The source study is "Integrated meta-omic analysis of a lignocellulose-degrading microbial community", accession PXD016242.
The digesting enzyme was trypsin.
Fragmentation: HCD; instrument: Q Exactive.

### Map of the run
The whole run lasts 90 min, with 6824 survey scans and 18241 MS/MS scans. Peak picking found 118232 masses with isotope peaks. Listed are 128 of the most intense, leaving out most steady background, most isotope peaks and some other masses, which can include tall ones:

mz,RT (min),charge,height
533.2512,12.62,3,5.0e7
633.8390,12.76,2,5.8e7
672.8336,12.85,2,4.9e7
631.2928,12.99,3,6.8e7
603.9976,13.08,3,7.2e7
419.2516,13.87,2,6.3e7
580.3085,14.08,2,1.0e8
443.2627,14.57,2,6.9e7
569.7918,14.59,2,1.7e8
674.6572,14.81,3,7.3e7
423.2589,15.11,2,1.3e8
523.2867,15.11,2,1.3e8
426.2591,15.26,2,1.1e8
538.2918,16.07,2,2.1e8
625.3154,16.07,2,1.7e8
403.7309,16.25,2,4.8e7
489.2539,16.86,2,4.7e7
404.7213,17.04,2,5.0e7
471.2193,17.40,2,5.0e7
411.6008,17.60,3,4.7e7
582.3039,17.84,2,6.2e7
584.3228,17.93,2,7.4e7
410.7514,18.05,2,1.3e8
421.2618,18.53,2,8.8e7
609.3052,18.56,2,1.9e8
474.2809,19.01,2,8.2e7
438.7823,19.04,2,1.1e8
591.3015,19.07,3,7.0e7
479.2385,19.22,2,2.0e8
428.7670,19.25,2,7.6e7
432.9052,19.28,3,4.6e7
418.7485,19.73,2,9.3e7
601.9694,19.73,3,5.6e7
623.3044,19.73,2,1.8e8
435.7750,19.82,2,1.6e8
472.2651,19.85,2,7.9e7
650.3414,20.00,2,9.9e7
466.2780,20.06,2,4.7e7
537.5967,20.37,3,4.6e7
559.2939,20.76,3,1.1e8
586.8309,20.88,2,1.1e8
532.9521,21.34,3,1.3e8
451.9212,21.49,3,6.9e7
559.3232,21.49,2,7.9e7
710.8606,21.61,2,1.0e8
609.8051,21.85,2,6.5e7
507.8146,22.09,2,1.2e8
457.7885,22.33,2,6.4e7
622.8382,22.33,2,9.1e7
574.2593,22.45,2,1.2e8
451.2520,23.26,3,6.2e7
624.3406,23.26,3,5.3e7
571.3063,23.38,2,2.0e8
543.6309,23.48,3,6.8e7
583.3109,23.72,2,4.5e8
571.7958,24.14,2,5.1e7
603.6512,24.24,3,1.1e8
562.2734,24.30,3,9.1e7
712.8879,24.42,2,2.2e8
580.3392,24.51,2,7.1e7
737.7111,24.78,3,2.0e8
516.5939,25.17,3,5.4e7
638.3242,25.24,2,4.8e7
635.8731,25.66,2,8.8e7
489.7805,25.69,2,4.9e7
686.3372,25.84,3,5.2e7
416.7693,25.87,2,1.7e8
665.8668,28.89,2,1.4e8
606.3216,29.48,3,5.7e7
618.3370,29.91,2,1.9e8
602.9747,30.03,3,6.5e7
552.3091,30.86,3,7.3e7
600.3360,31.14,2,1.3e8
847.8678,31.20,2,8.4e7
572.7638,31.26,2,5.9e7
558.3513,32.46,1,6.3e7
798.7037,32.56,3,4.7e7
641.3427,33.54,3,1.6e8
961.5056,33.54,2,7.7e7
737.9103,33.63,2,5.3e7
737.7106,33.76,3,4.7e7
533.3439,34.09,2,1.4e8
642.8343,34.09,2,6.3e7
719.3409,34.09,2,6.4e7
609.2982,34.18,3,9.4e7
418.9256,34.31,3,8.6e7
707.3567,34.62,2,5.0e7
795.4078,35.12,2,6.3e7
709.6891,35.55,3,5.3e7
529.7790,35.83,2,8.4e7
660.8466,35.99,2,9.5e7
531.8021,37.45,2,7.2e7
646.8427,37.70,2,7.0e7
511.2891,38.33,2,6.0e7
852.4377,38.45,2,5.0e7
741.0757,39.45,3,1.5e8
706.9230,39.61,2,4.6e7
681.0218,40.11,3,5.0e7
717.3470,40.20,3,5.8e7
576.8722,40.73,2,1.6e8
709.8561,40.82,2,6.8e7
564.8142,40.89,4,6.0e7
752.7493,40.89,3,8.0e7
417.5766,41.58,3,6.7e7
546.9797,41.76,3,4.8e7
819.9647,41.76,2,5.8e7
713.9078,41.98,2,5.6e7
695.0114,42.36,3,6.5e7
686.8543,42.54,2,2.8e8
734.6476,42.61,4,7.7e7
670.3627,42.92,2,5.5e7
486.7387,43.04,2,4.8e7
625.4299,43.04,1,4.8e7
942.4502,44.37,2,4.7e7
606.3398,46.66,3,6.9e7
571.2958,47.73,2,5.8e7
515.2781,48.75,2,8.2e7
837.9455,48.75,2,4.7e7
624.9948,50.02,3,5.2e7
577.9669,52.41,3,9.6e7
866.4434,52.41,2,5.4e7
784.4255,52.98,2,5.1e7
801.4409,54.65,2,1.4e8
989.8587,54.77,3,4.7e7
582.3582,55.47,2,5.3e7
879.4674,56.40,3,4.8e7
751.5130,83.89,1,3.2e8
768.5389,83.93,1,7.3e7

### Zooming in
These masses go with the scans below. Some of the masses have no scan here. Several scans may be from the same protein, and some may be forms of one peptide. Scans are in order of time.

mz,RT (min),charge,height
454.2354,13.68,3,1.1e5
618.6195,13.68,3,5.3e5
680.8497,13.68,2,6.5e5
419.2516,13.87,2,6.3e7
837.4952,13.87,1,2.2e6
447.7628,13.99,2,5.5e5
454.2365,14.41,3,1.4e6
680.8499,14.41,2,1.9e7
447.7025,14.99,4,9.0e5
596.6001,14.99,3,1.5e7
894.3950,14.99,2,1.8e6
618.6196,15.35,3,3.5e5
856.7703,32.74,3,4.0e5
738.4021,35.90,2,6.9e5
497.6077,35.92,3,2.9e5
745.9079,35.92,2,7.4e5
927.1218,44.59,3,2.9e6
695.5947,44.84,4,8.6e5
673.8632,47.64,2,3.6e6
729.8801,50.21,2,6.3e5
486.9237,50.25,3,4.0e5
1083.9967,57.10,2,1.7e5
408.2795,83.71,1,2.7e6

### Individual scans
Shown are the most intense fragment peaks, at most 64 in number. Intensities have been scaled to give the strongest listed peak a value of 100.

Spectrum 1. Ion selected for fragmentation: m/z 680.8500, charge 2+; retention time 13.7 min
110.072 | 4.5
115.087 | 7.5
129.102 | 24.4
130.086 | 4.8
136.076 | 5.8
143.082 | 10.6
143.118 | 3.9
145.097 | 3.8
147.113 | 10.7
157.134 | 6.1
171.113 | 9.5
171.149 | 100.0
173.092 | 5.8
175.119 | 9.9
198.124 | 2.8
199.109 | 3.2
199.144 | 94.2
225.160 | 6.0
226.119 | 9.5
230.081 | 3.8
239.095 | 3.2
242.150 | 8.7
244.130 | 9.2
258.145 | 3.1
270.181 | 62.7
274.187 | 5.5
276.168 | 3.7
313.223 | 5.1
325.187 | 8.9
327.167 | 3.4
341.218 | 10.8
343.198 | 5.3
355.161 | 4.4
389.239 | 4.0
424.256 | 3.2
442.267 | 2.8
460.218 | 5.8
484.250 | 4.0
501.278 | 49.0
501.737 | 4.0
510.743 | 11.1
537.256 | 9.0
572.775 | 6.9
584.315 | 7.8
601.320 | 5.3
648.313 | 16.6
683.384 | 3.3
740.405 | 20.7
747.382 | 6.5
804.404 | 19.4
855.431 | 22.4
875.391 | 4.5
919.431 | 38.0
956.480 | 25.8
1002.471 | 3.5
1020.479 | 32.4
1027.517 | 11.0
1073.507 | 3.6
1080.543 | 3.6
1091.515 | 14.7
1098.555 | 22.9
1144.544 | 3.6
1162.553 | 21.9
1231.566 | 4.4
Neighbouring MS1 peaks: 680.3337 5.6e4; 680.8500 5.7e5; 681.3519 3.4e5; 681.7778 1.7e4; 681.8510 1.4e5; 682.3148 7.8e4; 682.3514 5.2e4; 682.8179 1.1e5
Leading candidate: VVAATDGVM[+15.9949]PQTR
Probability correct: 0.99
Lower-ranked matches: none
From: Elongation factor Tu (tuf, B5Y989, Coprothermobacter proteolyticus)
Peak annotations:
- int(AA-28), 115.087
- int(AA), 143.082
- int(VA-28), 143.118
- int(AT-28), 145.097
- int(VA), 171.113
- a2, 171.149
- int(AT), 173.092
- y1, 175.119
- int(PQ-28), 198.124
- b2, 199.144
- int(PQ), 226.119
- int(VAA), 242.150
- int(AAT), 244.130
- b3, 270.181
- y2, 276.168
- a4, 313.223
- int(PQT), 327.167
- b4, 341.218
- int(VAAT), 343.198
- b5-18, 424.256
- b5, 442.267
- y8^2, 460.218
- y4-17, 484.250
- y4, 501.278
- y9-18^2, 501.737
- y9^2, 510.743
- y10-18^2, 537.256
- y11-18^2, 572.775
- y5-64, 584.315
- y5, 648.313
- y6-64, 683.384
- y7-64, 740.405
- y6, 747.382
- y7, 804.404
- y8-64, 855.431
- y8, 919.431
- y9-64, 956.480
- y9-18, 1002.471
- y9, 1020.479
- y10-64, 1027.517
- y10-18, 1073.507
- y10, 1091.515
- y11-64, 1098.555
- y11-18, 1144.544
- y11, 1162.553

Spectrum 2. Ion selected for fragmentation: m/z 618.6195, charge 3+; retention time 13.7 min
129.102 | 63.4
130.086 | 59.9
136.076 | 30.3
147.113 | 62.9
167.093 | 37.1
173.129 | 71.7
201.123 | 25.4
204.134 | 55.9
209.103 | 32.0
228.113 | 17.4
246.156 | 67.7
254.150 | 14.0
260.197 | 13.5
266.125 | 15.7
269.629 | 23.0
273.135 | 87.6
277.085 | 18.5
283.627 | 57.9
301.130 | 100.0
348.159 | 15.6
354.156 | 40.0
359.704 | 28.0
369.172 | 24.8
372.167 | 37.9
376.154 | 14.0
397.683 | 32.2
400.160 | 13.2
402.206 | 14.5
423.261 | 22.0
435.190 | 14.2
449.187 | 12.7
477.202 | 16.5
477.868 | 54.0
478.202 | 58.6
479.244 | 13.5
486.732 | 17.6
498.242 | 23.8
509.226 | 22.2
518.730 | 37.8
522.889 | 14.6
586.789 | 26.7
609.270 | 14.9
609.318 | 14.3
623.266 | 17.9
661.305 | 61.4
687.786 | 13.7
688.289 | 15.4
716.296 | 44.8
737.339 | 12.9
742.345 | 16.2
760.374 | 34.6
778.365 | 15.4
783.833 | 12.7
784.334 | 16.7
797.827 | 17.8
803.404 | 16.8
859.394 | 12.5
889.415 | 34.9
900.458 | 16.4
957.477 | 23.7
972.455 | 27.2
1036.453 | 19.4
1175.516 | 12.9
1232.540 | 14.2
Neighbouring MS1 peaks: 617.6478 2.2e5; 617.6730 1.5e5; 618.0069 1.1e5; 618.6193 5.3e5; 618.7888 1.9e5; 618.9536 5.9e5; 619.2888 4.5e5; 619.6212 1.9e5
Leading candidate: HYAHIDC[+57.0215]PGH[+57.0215]ADYIK
Probability correct: 0.70
Lower-ranked matches: none
From: Elongation factor Tu (tuf, B5Y989, Coprothermobacter proteolyticus), if the peptide is right
Peak annotations:
- y1-18, 129.102
- y1-17, 130.086
- Imm-Y, 136.076
- y1, 147.113
- y2, 260.197
- a2, 273.135
- b2, 301.130
- b3-18, 354.156
- b6^2, 369.172
- b3, 372.167
- y6^2, 402.206
- y3, 423.261
- b7^2, 449.187
- y8^2, 479.244
- b4, 509.226
- y5, 609.318
- b10^2, 623.266
- b12^2, 716.296
- b6, 737.339
- b13^2, 797.827
- y6, 803.404
- y8, 957.477
- y10, 1232.540

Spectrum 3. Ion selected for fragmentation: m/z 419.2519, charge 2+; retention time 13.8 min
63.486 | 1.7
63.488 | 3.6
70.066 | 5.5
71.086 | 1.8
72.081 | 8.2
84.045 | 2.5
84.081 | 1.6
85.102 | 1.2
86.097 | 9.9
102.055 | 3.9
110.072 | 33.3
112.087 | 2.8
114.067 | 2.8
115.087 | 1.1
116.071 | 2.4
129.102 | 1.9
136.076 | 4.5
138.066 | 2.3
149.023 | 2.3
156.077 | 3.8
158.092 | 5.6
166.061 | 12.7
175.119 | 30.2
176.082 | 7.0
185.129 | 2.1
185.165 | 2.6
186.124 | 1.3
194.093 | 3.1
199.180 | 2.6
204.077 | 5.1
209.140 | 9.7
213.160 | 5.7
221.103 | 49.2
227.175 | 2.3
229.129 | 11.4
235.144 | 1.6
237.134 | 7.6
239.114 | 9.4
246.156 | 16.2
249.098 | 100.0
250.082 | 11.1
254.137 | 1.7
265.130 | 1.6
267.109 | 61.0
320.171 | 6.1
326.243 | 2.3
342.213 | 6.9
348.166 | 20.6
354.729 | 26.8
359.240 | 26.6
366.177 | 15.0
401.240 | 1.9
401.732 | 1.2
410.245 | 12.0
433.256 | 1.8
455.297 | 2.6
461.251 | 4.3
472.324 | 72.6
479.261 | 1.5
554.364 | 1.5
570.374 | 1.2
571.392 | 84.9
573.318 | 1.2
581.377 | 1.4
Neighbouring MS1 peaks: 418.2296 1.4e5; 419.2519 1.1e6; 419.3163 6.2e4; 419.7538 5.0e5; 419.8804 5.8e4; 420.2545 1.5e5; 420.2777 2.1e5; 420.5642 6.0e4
Leading candidate: EHVLLAR
Probability correct: 0.99
Lower-ranked matches: none
From: Elongation factor Tu (tuf, B5Y989, Coprothermobacter proteolyticus)
Peak annotations:
- Imm-V, 72.081
- Imm-E-18, 84.045
- Imm-L/I, 86.097
- a1, 102.055
- Imm-H, 110.072
- Imm-R-17, 112.087
- y1-17, 158.092
- y1, 175.119
- int(LA), 185.129
- int(VL-28), 185.165
- int(LL-28), 199.180
- int(HV-28), 209.140
- int(VL), 213.160
- int(LL), 227.175
- y2-17, 229.129
- int(HV), 237.134
- a2, 239.114
- y2, 246.156
- b2-18, 249.098
- b2, 267.109
- int(VLL), 326.243
- y3-17, 342.213
- b3-18, 348.166
- y6^2, 354.729
- y3, 359.240
- b3, 366.177
- precursor-18^2, 410.245
- y4-17, 455.297
- b4-18, 461.251
- y4, 472.324
- b4, 479.261
- y5-17, 554.364
- y5, 571.392

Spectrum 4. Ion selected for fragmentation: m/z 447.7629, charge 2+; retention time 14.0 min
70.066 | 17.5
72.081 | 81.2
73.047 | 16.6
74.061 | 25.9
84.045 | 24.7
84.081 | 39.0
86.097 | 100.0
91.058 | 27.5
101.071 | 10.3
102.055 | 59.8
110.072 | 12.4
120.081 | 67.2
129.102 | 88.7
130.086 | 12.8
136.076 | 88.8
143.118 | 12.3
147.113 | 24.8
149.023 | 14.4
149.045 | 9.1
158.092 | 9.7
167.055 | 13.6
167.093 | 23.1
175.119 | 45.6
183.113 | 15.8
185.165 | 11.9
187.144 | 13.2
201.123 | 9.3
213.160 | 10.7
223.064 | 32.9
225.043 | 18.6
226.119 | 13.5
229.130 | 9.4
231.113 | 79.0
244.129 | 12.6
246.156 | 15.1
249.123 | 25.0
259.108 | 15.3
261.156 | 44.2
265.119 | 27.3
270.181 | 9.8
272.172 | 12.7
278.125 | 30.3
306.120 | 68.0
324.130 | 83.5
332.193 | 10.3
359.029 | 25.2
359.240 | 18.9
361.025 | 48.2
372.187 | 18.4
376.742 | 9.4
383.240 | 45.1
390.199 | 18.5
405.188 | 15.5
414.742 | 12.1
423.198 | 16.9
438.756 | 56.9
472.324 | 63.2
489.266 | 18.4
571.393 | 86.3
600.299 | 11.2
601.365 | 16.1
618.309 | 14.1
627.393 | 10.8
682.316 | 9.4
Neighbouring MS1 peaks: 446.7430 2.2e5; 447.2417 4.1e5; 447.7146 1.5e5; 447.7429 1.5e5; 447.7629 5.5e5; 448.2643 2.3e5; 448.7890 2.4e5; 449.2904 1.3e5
Relative to scan 3, this peptide measures about 57.02 Da heavier. The peaks in common include scan 3's y1, y2, y3, y4 and y5. Moved by the same mass, divided by the ion's charge: that scan's b2 to 324.130, b3 to 423.198, y6^2 to 383.240.
Leading candidate: EH[+57.0215]VLLAR
Probability correct: 0.75
Lower-ranked matches: none
From: Elongation factor Tu (tuf, B5Y989, Coprothermobacter proteolyticus), if the peptide is right
Peak annotations:
- Imm-V, 72.081
- Imm-E-18, 84.045
- Imm-L/I, 86.097
- a1, 102.055
- Imm-H, 110.072
- y1-17, 158.092
- y1, 175.119
- int(VL-28), 185.165
- int(VL), 213.160
- y2-17, 229.130
- y2, 246.156
- b2-18, 306.120
- b2, 324.130
- y3, 359.240
- y6^2, 383.240
- b3-18, 405.188
- b3, 423.198
- precursor-18^2, 438.756
- y4, 472.324
- y5, 571.393

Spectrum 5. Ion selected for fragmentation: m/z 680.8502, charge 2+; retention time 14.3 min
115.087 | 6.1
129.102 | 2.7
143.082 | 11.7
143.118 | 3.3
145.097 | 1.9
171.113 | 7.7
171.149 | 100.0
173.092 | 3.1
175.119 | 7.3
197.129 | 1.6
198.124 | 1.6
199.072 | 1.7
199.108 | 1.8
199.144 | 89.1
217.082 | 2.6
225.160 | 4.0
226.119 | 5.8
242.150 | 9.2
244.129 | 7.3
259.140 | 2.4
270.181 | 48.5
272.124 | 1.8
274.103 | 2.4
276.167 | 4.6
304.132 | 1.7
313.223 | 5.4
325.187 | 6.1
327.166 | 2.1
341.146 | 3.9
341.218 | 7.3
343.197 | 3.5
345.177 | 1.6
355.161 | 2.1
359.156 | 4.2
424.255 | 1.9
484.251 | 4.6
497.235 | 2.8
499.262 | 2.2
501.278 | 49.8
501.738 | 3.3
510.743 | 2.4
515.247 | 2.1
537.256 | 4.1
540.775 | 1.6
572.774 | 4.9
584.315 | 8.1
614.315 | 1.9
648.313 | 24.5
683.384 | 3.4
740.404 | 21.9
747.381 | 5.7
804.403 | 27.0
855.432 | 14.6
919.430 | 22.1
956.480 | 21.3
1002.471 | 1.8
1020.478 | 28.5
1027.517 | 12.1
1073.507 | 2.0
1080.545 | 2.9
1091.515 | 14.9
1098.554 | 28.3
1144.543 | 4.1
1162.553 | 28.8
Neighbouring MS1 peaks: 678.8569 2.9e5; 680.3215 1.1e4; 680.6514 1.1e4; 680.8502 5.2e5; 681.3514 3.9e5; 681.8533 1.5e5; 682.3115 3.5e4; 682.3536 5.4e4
The same precursor as scan 1. Shared peaks include that scan's y5, y6, y7, y8, y9, y9^2, y10 and y11.
Leading candidate: VVAATDGVM[+15.9949]PQTR
Probability correct: 0.99
Lower-ranked matches: none
From: Elongation factor Tu (tuf, B5Y989, Coprothermobacter proteolyticus)
Peak annotations:
- int(AA-28), 115.087
- int(AA), 143.082
- int(VA-28), 143.118
- int(AT-28), 145.097
- int(VA), 171.113
- a2, 171.149
- int(AT), 173.092
- y1, 175.119
- int(PQ-28), 198.124
- int(TD-18), 199.072
- b2, 199.144
- int(TD), 217.082
- int(PQ), 226.119
- int(VAA), 242.150
- int(AAT), 244.129
- y2-17, 259.140
- b3, 270.181
- int(DGV), 272.124
- int(TDG), 274.103
- y2, 276.167
- int(GVM[+15.9949]), 304.132
- a4, 313.223
- int(PQT), 327.166
- b4, 341.218
- int(VAAT), 343.197
- int(AATD), 359.156
- b5-18, 424.255
- y4-17, 484.251
- y4, 501.278
- y9-18^2, 501.738
- y9^2, 510.743
- y10-18^2, 537.256
- y11-18^2, 572.774
- y5-64, 584.315
- b7, 614.315
- y5, 648.313
- y6-64, 683.384
- y7-64, 740.404
- y6, 747.381
- y7, 804.403
- y8-64, 855.432
- y8, 919.430
- y9-64, 956.480
- y9-18, 1002.471
- y9, 1020.478
- y10-64, 1027.517
- y10-18, 1073.507
- y10, 1091.515
- y11-64, 1098.554
- y11-18, 1144.543
- y11, 1162.553

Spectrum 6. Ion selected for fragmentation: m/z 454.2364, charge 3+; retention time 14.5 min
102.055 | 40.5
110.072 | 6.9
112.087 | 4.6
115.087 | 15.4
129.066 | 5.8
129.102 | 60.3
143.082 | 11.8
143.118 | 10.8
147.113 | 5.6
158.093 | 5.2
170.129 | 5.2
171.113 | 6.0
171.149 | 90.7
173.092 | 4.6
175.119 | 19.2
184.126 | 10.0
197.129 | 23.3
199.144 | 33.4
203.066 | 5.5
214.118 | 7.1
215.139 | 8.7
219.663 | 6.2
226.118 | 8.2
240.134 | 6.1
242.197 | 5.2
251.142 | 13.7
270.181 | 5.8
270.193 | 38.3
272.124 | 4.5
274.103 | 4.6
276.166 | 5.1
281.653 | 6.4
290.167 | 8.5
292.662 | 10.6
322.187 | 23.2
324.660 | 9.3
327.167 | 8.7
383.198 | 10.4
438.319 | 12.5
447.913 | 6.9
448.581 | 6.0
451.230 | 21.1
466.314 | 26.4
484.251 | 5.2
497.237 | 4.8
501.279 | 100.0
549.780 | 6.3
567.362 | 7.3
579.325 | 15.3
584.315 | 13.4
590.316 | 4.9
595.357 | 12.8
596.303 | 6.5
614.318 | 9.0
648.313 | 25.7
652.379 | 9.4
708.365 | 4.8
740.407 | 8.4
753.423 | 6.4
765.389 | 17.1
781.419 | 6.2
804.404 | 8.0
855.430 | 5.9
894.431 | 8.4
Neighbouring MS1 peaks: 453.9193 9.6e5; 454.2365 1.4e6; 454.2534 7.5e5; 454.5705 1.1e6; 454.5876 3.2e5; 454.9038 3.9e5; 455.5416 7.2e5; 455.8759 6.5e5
Same neutral mass as scan 5, at another charge and at about the same time. Shared peaks include scan 5's b2, b3, b7, y1, y2, y4, y5 and y7.
Leading candidate: VVAATDGVM[+15.9949]PQTR
Probability correct: 0.99
Lower-ranked matches: none
From: Elongation factor Tu (tuf, B5Y989, Coprothermobacter proteolyticus)
Peak annotations:
- Imm-R-17, 112.087
- y1-17, 158.093
- a2, 171.149
- y1, 175.119
- b2, 199.144
- y4^2, 251.142
- b3, 270.181
- int(DGV), 272.124
- int(TDG), 274.103
- y2, 276.166
- y5-64^2, 292.662
- y5^2, 324.660
- int(PQT), 327.167
- y4-17, 484.251
- y4, 501.279
- y5-64, 584.315
- b7-18, 596.303
- b7, 614.318
- y5, 648.313
- y7-64, 740.407
- y7, 804.404
- y8-64, 855.430

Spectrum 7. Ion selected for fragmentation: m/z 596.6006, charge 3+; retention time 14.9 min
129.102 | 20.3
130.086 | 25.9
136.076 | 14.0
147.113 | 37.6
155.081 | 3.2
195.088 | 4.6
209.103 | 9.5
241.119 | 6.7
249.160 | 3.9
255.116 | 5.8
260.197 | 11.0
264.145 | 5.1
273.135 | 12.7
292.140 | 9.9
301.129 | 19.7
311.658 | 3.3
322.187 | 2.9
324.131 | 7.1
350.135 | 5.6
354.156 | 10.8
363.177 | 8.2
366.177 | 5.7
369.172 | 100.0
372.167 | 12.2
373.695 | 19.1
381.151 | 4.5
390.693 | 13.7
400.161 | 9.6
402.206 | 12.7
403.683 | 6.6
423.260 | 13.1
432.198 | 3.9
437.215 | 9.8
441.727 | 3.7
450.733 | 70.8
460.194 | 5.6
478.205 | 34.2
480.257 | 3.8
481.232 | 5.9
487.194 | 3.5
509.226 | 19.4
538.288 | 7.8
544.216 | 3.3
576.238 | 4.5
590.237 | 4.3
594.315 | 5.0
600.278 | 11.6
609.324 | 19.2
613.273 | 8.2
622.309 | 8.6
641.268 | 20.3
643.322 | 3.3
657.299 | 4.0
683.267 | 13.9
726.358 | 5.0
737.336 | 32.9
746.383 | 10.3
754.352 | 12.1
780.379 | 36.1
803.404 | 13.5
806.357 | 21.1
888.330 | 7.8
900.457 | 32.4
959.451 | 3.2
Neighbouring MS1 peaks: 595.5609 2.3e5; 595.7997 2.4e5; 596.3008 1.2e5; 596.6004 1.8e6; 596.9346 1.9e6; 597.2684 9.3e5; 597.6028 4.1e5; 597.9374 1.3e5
Leading candidate: HYAHIDC[+47.9847]PGHADYIK
Probability correct: 0.90
Lower-ranked matches: none
From: Elongation factor Tu (tuf, B5Y989, Coprothermobacter proteolyticus)
Peak annotations:
- y1-18, 129.102
- y1-17, 130.086
- Imm-Y, 136.076
- y1, 147.113
- int(PG), 155.081
- int(GH), 195.088
- int(AH), 209.103
- b4^2, 255.116
- y2, 260.197
- a2, 273.135
- int(PGH), 292.140
- b2, 301.129
- b5^2, 311.658
- int(AHI), 322.187
- int(HAD), 324.131
- int(ADY), 350.135
- b3-18, 354.156
- int(PGHA), 363.177
- int(HID), 366.177
- b6^2, 369.172
- b3, 372.167
- y6^2, 373.695
- int(GHAD), 381.151
- y7^2, 402.206
- y3, 423.260
- int(AHID), 437.215
- y8-18^2, 441.727
- y8^2, 450.733
- int(PGHAD), 478.205
- a4, 481.232
- int(HADY), 487.194
- b4, 509.226
- y4, 538.288
- b10^2, 590.237
- a5, 594.315
- y5, 609.324
- b5, 622.309
- int(PGHADY), 641.268
- b12^2, 683.267
- b6, 737.336
- y6, 746.383
- y7, 803.404
- b7, 888.330
- y8, 900.457

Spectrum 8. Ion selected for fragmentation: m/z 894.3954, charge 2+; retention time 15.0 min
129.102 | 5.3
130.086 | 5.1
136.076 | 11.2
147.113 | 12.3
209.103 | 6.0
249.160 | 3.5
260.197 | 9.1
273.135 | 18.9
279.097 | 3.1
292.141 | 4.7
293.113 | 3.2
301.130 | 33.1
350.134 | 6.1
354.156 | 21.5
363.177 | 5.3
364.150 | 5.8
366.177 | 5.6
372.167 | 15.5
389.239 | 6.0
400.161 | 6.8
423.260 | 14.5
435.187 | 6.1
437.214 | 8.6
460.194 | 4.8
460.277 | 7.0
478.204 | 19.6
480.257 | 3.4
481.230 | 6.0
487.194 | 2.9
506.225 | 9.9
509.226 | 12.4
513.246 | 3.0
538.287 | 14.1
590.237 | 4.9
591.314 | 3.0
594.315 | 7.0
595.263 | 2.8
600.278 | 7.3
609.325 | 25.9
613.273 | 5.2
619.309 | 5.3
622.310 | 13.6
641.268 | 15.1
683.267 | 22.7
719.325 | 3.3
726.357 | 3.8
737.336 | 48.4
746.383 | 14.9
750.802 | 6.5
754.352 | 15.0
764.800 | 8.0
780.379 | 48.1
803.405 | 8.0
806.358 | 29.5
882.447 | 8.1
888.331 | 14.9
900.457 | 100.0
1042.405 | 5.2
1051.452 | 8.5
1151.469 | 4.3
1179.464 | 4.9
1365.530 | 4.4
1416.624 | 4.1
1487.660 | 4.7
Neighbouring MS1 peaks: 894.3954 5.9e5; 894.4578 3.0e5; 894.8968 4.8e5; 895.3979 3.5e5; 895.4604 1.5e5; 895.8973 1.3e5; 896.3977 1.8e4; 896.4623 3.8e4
The same neutral mass as scan 7, in a different charge state and at about the same time. The peaks in common include that scan's y1, y2, y3, y4, y5, y6, y7 and y8.
Leading candidate: HYAHIDC[+47.9847]PGHADYIK
Probability correct: 0.90
Lower-ranked matches: none
From: Elongation factor Tu (tuf, B5Y989, Coprothermobacter proteolyticus)
Peak annotations:
- y1-18, 129.102
- y1-17, 130.086
- Imm-Y, 136.076
- y1, 147.113
- int(AH), 209.103
- y2, 260.197
- a2, 273.135
- int(DY), 279.097
- int(PGH), 292.141
- b2, 301.130
- int(ADY), 350.134
- b3-18, 354.156
- int(PGHA), 363.177
- int(HID), 366.177
- b3, 372.167
- y3, 423.260
- int(AHID), 437.214
- int(PGHAD), 478.204
- a4, 481.230
- int(HADY), 487.194
- b4, 509.226
- y4, 538.287
- b10^2, 590.237
- y5-18, 591.314
- a5, 594.315
- y5, 609.325
- b5, 622.310
- int(PGHADY), 641.268
- b12^2, 683.267
- b6-18, 719.325
- b6, 737.336
- y6, 746.383
- b13^2, 764.800
- y7, 803.405
- y8-18, 882.447
- b7, 888.331
- y8, 900.457
- b9, 1042.405
- y9, 1051.452
- a10, 1151.469
- b10, 1179.464
- b12, 1365.530
- y12, 1416.624
- y13, 1487.660

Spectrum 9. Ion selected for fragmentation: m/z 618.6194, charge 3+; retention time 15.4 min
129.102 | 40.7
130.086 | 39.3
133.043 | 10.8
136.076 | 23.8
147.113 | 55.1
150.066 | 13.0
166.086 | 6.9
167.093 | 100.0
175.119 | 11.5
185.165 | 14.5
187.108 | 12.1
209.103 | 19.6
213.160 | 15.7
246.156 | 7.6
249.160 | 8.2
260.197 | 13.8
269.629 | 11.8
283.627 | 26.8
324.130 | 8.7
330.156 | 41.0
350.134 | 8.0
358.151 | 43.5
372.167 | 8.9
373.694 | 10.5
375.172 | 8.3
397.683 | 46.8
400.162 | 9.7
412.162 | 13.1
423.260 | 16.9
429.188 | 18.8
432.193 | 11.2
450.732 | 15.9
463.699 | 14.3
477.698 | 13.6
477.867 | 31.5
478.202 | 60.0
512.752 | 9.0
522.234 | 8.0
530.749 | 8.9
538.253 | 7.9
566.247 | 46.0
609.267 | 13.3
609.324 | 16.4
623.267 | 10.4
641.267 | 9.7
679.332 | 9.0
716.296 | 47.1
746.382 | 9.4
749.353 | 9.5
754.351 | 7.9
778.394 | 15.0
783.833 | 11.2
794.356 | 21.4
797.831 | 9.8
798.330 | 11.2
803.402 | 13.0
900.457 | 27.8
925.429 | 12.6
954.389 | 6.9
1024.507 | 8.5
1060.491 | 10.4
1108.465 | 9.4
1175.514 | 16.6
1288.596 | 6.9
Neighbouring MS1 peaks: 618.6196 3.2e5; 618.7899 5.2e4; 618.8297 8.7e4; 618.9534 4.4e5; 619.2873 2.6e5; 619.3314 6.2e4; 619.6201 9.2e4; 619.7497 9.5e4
Leading candidate: [+57.0215]-HYAHIDC[+57.0215]PGHADYIK
Probability correct: 0.45
Lower-ranked matches: H[+57.0215]YAHIDC[+57.0215]PGHADYIK (confidence 0.25)
Localization is not certain.
From: Elongation factor Tu (tuf, B5Y989, Coprothermobacter proteolyticus), if the peptide is right
Peak annotations (first sequence):
- y1-18, 129.102
- y1-17, 130.086
- Imm-C(cam), 133.043
- Imm-Y, 136.076
- y1, 147.113
- a1, 167.093
- int(AH), 209.103
- y2, 260.197
- b4^2, 283.627
- int(HAD), 324.130
- a2, 330.156
- int(ADY), 350.134
- b2, 358.151
- int(YAH), 372.167
- y6^2, 373.694
- b6^2, 397.683
- y3, 423.260
- b3, 429.188
- y8^2, 450.732
- b7^2, 477.698
- int(PGHAD), 478.202
- y9-17^2, 522.234
- y9^2, 530.749
- a4, 538.253
- b4, 566.247
- y5, 609.324
- b10^2, 623.267
- int(PGHADY), 641.267
- b5, 679.332
- b12^2, 716.296
- y6, 746.382
- b6, 794.356
- b13^2, 797.831
- b13^2 13C, 798.330
- y7, 803.402
- y8, 900.457
- b7, 954.389
- y9, 1060.491
- b9, 1108.465
- y10, 1175.514
- y11, 1288.596

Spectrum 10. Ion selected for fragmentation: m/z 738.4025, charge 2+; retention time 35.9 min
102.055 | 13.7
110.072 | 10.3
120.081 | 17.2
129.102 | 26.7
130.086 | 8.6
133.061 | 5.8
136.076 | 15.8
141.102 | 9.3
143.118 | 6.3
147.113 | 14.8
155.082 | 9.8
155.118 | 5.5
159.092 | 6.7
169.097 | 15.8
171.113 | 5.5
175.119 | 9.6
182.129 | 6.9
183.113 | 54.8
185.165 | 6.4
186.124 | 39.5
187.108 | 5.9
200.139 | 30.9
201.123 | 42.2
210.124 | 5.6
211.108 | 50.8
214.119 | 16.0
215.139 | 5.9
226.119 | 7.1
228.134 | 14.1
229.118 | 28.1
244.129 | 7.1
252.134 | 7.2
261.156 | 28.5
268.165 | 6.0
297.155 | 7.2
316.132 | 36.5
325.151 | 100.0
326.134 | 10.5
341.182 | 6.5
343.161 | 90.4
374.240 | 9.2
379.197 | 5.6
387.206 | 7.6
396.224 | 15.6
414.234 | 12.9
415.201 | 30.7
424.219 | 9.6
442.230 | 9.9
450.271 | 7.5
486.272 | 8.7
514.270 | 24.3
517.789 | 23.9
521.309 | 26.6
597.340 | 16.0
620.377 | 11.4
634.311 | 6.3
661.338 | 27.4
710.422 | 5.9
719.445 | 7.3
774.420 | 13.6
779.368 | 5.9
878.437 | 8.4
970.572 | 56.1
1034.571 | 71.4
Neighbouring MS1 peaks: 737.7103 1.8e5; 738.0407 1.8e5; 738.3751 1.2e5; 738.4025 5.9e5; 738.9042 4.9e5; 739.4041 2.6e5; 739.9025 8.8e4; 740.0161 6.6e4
Leading candidate: Q[+0.9840]VNVPAM[+15.9949]VVFINK
Probability correct: 0.65
Lower-ranked matches: QVN[+0.9840]VPAM[+15.9949]VVFINK (confidence 0.35)
Localization is not certain.
From: Elongation factor Tu (tuf, B5Y989, Coprothermobacter proteolyticus)
Peak annotations (first sequence):
- a1, 102.055
- Imm-F, 120.081
- y1-18, 129.102
- y1-17, 130.086
- int(PA-28), 141.102
- y1, 147.113
- int(PA), 169.097
- int(VN-28), 186.124
- int(IN-28), 200.139
- a2, 201.123
- b2-18, 211.108
- int(VN), 214.119
- int(IN), 228.134
- b2, 229.118
- y2-17, 244.129
- y2, 261.156
- int(VPA), 268.165
- int(PAM[+15.9949]), 316.132
- b3-18, 325.151
- b3-17, 326.134
- b3, 343.161
- y3, 374.240
- a4, 414.234
- int(VPAM[+15.9949]), 415.201
- b4-18, 424.219
- b4, 442.230
- int(PAM[+15.9949]VV), 514.270
- y9^2, 517.789
- y4, 521.309
- y5, 620.377
- int(PAM[+15.9949]VVF), 661.338
- y6, 719.445
- y9-64, 970.572
- y9, 1034.571

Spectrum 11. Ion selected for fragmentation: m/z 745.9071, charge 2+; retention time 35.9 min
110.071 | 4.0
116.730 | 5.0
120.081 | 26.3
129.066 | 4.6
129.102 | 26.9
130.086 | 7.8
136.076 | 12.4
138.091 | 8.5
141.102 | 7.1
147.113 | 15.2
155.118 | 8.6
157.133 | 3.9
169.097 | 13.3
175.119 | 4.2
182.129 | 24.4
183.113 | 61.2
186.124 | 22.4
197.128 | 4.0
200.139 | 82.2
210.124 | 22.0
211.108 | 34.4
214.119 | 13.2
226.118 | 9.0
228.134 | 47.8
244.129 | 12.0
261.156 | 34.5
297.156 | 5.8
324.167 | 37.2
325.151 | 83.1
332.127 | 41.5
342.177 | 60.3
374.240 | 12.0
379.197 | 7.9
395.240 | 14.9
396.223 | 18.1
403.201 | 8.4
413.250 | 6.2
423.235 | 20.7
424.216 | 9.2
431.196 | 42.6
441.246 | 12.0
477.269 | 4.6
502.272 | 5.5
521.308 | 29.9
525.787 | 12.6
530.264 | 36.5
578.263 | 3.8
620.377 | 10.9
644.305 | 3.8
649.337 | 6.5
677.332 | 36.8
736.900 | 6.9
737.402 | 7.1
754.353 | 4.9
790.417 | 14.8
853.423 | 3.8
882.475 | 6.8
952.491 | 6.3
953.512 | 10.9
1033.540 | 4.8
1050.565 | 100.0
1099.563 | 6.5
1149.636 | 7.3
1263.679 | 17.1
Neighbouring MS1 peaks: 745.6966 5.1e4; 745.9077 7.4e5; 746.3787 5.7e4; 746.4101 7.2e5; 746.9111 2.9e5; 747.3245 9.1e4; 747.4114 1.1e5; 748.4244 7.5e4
Leading candidate: QVNVPAM[+31.9898]VVFINK
Probability correct: 0.90
Lower-ranked matches: none
From: Elongation factor Tu (tuf, B5Y989, Coprothermobacter proteolyticus)
Peak annotations:
- Imm-F, 120.081
- y1-18, 129.102
- y1-17, 130.086
- int(PA-28), 141.102
- y1, 147.113
- int(PA), 169.097
- int(VN-28), 186.124
- int(VP), 197.128
- a2, 200.139
- b2-18, 210.124
- b2-17, 211.108
- int(VN), 214.119
- b2, 228.134
- y2-17, 244.129
- y2, 261.156
- b3-18, 324.167
- b3-17, 325.151
- int(PAM[+31.9898]), 332.127
- b3, 342.177
- y3, 374.240
- a4, 413.250
- b4-18, 423.235
- b4-17, 424.216
- int(VPAM[+31.9898]), 431.196
- b4, 441.246
- y4, 521.308
- y9^2, 525.787
- int(PAM[+31.9898]VV), 530.264
- y5, 620.377
- int(PAM[+31.9898]VVF), 677.332
- precursor-18^2, 736.900
- precursor-18^2 13C, 737.402
- b7-18, 754.353
- b8-18, 853.423
- y7, 882.475
- b9-18, 952.491
- y8, 953.512
- y9-17, 1033.540
- y9, 1050.565
- b10-18, 1099.563
- y10, 1149.636
- y11, 1263.679

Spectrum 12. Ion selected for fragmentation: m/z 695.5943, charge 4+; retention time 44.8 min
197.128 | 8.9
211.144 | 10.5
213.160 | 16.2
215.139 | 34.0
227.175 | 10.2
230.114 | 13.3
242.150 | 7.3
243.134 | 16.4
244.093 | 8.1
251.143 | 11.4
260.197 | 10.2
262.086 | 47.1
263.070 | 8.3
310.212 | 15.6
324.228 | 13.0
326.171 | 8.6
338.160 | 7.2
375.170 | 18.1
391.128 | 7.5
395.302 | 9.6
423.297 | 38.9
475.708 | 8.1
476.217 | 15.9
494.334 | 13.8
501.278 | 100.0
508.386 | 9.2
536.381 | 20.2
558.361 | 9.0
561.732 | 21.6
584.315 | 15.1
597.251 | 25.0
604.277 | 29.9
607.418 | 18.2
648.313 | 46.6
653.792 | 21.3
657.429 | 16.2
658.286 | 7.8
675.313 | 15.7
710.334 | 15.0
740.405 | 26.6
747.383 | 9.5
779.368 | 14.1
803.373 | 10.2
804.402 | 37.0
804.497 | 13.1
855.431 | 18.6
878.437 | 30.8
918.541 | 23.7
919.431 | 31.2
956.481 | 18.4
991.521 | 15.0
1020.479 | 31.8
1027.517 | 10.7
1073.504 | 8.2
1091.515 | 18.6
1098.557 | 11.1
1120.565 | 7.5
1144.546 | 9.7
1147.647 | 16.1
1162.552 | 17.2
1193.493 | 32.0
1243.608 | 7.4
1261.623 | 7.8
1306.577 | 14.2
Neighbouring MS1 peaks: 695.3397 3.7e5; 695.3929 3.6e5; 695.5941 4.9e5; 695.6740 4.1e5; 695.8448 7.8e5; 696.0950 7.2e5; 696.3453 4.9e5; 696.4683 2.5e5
Leading candidate: NMITGAAQM[+31.9898]DGAILVVAATDGVM[+15.9949]PQTR
Probability correct: 0.25
Lower-ranked matches: NM[+31.9898]ITGAAQMDGAILVVAATDGVM[+15.9949]PQTR (confidence 0.10)
Localization is not certain.
From: Elongation factor Tu (tuf, B5Y989, Coprothermobacter proteolyticus), if the peptide is right
Peak annotations (first sequence):
- int(TGA), 230.114
- int(GAI), 242.150
- int(DGA), 244.093
- y4^2, 251.143
- y4, 501.278
- y5-64, 584.315
- y5, 648.313
- y7-64, 740.405
- y6, 747.383
- y7, 804.402
- y8-64, 855.431
- y8, 919.431
- y9-64, 956.481
- y9, 1020.479
- y10-64, 1027.517
- y10-18, 1073.504
- y10, 1091.515
- y11-64, 1098.557
- y11-18, 1144.546
- y11, 1162.552
- b12, 1193.493
- y12-18, 1243.608
- y12, 1261.623
- b13, 1306.577

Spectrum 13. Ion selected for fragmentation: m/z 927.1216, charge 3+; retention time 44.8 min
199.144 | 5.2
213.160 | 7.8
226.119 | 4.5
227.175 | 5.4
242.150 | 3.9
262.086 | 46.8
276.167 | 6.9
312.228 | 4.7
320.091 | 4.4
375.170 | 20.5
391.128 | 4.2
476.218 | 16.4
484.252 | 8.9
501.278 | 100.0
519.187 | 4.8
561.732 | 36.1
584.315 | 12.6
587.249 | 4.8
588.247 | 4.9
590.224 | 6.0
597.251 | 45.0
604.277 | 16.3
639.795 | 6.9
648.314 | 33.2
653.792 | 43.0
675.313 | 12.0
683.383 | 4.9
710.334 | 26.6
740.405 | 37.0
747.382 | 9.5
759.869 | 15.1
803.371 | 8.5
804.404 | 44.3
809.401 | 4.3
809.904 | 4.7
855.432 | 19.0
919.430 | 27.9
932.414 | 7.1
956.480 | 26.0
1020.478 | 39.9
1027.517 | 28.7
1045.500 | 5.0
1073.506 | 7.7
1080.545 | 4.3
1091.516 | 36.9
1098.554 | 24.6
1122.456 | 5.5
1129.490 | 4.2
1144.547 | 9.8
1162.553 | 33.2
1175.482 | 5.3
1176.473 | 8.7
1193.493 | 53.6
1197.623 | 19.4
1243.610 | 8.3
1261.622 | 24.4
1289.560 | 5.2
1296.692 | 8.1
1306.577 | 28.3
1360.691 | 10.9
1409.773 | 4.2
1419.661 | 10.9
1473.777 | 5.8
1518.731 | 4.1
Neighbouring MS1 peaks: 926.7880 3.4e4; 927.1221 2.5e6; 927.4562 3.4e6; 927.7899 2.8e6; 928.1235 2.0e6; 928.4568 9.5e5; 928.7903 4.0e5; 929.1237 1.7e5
Against scan 6, the neutral mass is about 1418.66 Da heavier. Recurring here: scan 6's y2, y4, y5 and y7.
Leading candidate: NM[+31.9898]ITGAAQMDGAILVVAATDGVM[+15.9949]PQTR
Probability correct: 0.55
Lower-ranked matches: NMITGAAQM[+31.9898]DGAILVVAATDGVM[+15.9949]PQTR (confidence 0.30)
Localization is not certain.
From: Elongation factor Tu (tuf, B5Y989, Coprothermobacter proteolyticus)
Peak annotations (first sequence):
- int(VV), 199.144
- int(LV), 213.160
- int(PQ), 226.119
- int(IL), 227.175
- int(GAI), 242.150
- y2, 276.167
- int(LVV), 312.228
- y4-17, 484.252
- y4, 501.278
- y5-64, 584.315
- y5, 648.314
- y6-64, 683.383
- y7-64, 740.405
- y6, 747.382
- y7, 804.404
- y8-64, 855.432
- y8, 919.430
- y9-64, 956.480
- y9, 1020.478
- y10-64, 1027.517
- y10-18, 1073.506
- y21^2, 1080.545
- y10, 1091.516
- y11-64, 1098.554
- b11, 1122.456
- y11-18, 1144.547
- y11, 1162.553
- b12-18, 1175.482
- b12-17, 1176.473
- b12, 1193.493
- y12-64, 1197.623
- y12-18, 1243.610
- y12, 1261.622
- b13-17, 1289.560
- y13-64, 1296.692
- b13, 1306.577
- y13, 1360.691
- y14-64, 1409.773
- b14, 1419.661
- y14, 1473.777
- b15, 1518.731

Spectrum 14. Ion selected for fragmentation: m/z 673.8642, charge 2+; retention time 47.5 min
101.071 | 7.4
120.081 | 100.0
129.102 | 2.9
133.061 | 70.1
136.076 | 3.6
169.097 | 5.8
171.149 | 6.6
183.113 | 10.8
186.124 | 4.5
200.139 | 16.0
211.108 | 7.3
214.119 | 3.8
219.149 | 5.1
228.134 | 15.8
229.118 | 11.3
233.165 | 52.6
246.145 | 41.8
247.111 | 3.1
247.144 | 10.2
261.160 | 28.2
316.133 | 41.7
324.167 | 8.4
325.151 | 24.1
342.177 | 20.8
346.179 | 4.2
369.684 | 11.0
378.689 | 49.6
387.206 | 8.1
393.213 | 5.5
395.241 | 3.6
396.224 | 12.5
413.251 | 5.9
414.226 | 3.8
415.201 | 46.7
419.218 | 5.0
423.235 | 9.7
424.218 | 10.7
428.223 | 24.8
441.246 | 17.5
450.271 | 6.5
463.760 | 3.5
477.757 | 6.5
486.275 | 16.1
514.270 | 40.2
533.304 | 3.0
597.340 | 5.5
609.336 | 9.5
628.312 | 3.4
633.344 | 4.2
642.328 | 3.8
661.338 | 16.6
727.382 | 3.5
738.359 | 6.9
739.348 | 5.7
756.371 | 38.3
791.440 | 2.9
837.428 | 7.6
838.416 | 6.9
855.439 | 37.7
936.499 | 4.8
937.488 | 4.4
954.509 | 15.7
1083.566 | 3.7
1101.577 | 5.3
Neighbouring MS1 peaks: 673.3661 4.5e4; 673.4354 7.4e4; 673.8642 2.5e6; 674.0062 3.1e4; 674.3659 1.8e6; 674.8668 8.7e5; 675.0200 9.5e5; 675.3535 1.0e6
Against scan 11, this peptide measures about 144.09 Da lighter. The peaks in common include that scan's b2, b3 and b4.
Leading candidate: QVNVPAM[+15.9949]VVFIN
Probability correct: 0.99
Lower-ranked matches: none
From: Elongation factor Tu (tuf, B5Y989, Coprothermobacter proteolyticus)
Peak annotations:
- a1, 101.071
- Imm-F, 120.081
- y1, 133.061
- int(PA), 169.097
- int(VN-28), 186.124
- a2, 200.139
- b2-17, 211.108
- int(VN), 214.119
- int(VF-28), 219.149
- b2, 228.134
- y2-17, 229.118
- int(FI-28), 233.165
- y2, 246.145
- int(M[+15.9949]V), 247.111
- int(VF), 247.144
- int(FI), 261.160
- int(PAM[+15.9949]), 316.133
- b3-18, 324.167
- b3-17, 325.151
- b3, 342.177
- int(M[+15.9949]VV), 346.179
- y3, 393.213
- a4, 413.251
- int(VPAM[+15.9949]), 415.201
- b4-18, 423.235
- b4-17, 424.218
- b4, 441.246
- int(PAM[+15.9949]VV), 514.270
- b6, 609.336
- int(PAM[+15.9949]VVF), 661.338
- b7-18, 738.359
- b7-17, 739.348
- b7, 756.371
- b8-64, 791.440
- b8-18, 837.428
- b8-17, 838.416
- b8, 855.439
- b9-18, 936.499
- b9-17, 937.488
- b9, 954.509
- b10-18, 1083.566
- b10, 1101.577

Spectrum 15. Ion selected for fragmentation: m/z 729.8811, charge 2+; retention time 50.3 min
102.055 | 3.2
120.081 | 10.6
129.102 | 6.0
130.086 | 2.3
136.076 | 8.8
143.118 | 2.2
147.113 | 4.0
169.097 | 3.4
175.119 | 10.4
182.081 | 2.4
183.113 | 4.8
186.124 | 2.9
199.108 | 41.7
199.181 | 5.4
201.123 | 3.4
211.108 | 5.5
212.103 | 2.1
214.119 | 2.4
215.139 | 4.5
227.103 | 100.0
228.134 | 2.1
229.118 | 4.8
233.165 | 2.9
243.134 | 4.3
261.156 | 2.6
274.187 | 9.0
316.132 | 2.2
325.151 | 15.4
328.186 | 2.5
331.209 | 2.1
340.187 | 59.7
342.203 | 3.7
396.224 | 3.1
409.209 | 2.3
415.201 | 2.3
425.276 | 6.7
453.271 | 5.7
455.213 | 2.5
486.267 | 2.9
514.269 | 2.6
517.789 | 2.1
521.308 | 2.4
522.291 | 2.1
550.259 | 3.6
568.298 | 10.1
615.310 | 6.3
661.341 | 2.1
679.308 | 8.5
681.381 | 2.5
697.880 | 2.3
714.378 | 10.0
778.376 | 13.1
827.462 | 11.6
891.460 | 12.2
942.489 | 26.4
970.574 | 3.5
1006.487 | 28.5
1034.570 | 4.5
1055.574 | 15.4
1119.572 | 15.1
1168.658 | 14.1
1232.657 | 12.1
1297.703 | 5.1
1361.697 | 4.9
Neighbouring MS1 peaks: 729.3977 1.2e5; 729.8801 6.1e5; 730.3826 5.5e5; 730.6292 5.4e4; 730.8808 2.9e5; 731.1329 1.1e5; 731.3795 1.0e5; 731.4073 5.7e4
Leading candidate: PELVELVEM[+15.9949]EVR
Probability correct: 0.99
Lower-ranked matches: none
From: Elongation factor Tu (tuf, B5Y989, Coprothermobacter proteolyticus)
Peak annotations:
- Imm-E, 102.055
- y1, 175.119
- a2, 199.108
- int(VE-28), 201.123
- int(VE-18), 211.108
- int(EL-28), 215.139
- b2, 227.103
- int(VE), 229.118
- int(EL), 243.134
- y2, 274.187
- b3, 340.187
- int(ELV), 342.203
- y4-64, 486.267
- b5, 568.298
- y5-64, 615.310
- y5, 679.308
- b6, 681.381
- precursor-64^2, 697.880
- y6-64, 714.378
- y6, 778.376
- y7-64, 827.462
- y7, 891.460
- y9-64, 1055.574
- y9, 1119.572
- y10-64, 1168.658
- y10, 1232.657
- y11-64, 1297.703
- y11, 1361.697

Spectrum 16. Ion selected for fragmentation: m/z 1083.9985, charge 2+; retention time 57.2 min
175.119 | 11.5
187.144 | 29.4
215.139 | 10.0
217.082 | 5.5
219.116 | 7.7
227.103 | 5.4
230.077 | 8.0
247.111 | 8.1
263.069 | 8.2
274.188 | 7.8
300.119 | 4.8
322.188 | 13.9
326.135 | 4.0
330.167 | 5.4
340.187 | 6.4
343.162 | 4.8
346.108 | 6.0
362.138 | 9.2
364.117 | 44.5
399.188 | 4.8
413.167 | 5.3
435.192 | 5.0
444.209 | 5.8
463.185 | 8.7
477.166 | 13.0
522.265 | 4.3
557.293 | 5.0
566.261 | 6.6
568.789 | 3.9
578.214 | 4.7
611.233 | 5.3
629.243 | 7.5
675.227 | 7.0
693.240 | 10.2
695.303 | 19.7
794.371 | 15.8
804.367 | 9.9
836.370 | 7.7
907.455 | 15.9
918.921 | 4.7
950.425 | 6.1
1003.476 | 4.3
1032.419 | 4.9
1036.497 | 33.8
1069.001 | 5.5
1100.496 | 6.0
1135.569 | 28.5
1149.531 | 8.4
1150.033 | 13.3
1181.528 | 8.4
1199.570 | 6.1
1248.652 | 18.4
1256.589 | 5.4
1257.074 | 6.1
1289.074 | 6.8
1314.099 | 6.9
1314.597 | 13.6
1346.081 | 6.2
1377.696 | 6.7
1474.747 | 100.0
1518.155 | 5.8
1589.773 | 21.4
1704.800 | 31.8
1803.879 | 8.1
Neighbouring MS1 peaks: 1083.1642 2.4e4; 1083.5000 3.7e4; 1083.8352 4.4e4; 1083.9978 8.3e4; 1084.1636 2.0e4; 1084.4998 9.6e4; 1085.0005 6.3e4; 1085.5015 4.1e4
Leading candidate: TDM[+15.9949]VDDPELVELVEM[+31.9898]EVR
Probability correct: 0.90
Lower-ranked matches: none
From: Elongation factor Tu (tuf, B5Y989, Coprothermobacter proteolyticus)
Peak annotations:
- y1, 175.119
- b2, 217.082
- int(M[+15.9949]V-28), 219.116
- int(PE), 227.103
- int(M[+15.9949]V), 247.111
- int(DM[+15.9949]), 263.069
- y2, 274.188
- b3-64, 300.119
- int(PEL), 340.187
- b3-18, 346.108
- int(DM[+15.9949]V), 362.138
- b3, 364.117
- b4-64, 399.188
- a4, 435.192
- b4, 463.185
- int(DM[+15.9949]VD), 477.166
- y4, 566.261
- b5, 578.214
- b6-64, 629.243
- b6-18, 675.227
- b6, 693.240
- y5, 695.303
- y6, 794.371
- y7, 907.455
- b9, 1032.419
- y8, 1036.497
- y9, 1135.569
- y10, 1248.652
- y11, 1377.696
- y12, 1474.747
- y13, 1589.773
- y14, 1704.800
- y15, 1803.879

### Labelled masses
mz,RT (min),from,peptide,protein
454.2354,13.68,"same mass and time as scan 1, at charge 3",VVAATDGVM[+15.9949]PQTR,tuf
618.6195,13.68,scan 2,HYAHIDC[+57.0215]PGH[+57.0215]ADYIK (uncertain),"tuf, if the peptide is right"
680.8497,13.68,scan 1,VVAATDGVM[+15.9949]PQTR,tuf
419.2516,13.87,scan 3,EHVLLAR,tuf
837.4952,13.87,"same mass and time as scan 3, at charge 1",EHVLLAR,tuf
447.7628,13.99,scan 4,EH[+57.0215]VLLAR (uncertain),"tuf, if the peptide is right"
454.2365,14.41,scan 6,VVAATDGVM[+15.9949]PQTR,tuf
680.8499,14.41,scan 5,VVAATDGVM[+15.9949]PQTR,tuf
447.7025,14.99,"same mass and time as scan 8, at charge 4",HYAHIDC[+47.9847]PGHADYIK,tuf
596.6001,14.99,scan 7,HYAHIDC[+47.9847]PGHADYIK,tuf
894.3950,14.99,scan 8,HYAHIDC[+47.9847]PGHADYIK,tuf
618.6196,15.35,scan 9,[+57.0215]-HYAHIDC[+57.0215]PGHADYIK (only a guess),"tuf, if the peptide is right"
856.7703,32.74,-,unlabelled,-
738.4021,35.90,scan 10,Q[+0.9840]VNVPAM[+15.9949]VVFINK (site uncertain),tuf
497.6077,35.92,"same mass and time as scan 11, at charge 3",QVNVPAM[+31.9898]VVFINK,tuf
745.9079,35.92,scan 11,QVNVPAM[+31.9898]VVFINK,tuf
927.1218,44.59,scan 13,NM[+31.9898]ITGAAQMDGAILVVAATDGVM[+15.9949]PQTR (site uncertain),tuf
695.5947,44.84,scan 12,NMITGAAQM[+31.9898]DGAILVVAATDGVM[+15.9949]PQTR (only a guess),"tuf, if the peptide is right"
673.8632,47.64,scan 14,QVNVPAM[+15.9949]VVFIN,tuf
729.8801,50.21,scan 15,PELVELVEM[+15.9949]EVR,tuf
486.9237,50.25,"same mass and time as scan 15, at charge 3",PELVELVEM[+15.9949]EVR,tuf
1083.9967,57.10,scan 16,TDM[+15.9949]VDDPELVELVEM[+31.9898]EVR,tuf
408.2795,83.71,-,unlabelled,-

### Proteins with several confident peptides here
- Scans 1, 3, 5, 6, 7, 8, 10, 11, 13, 14, 15 and 16: 8 peptides of Elongation factor Tu (tuf, B5Y989, Coprothermobacter proteolyticus). These scans cover residues 76-155 of its 405 residues. Scans 2, 4, 9 and 12 may belong here too.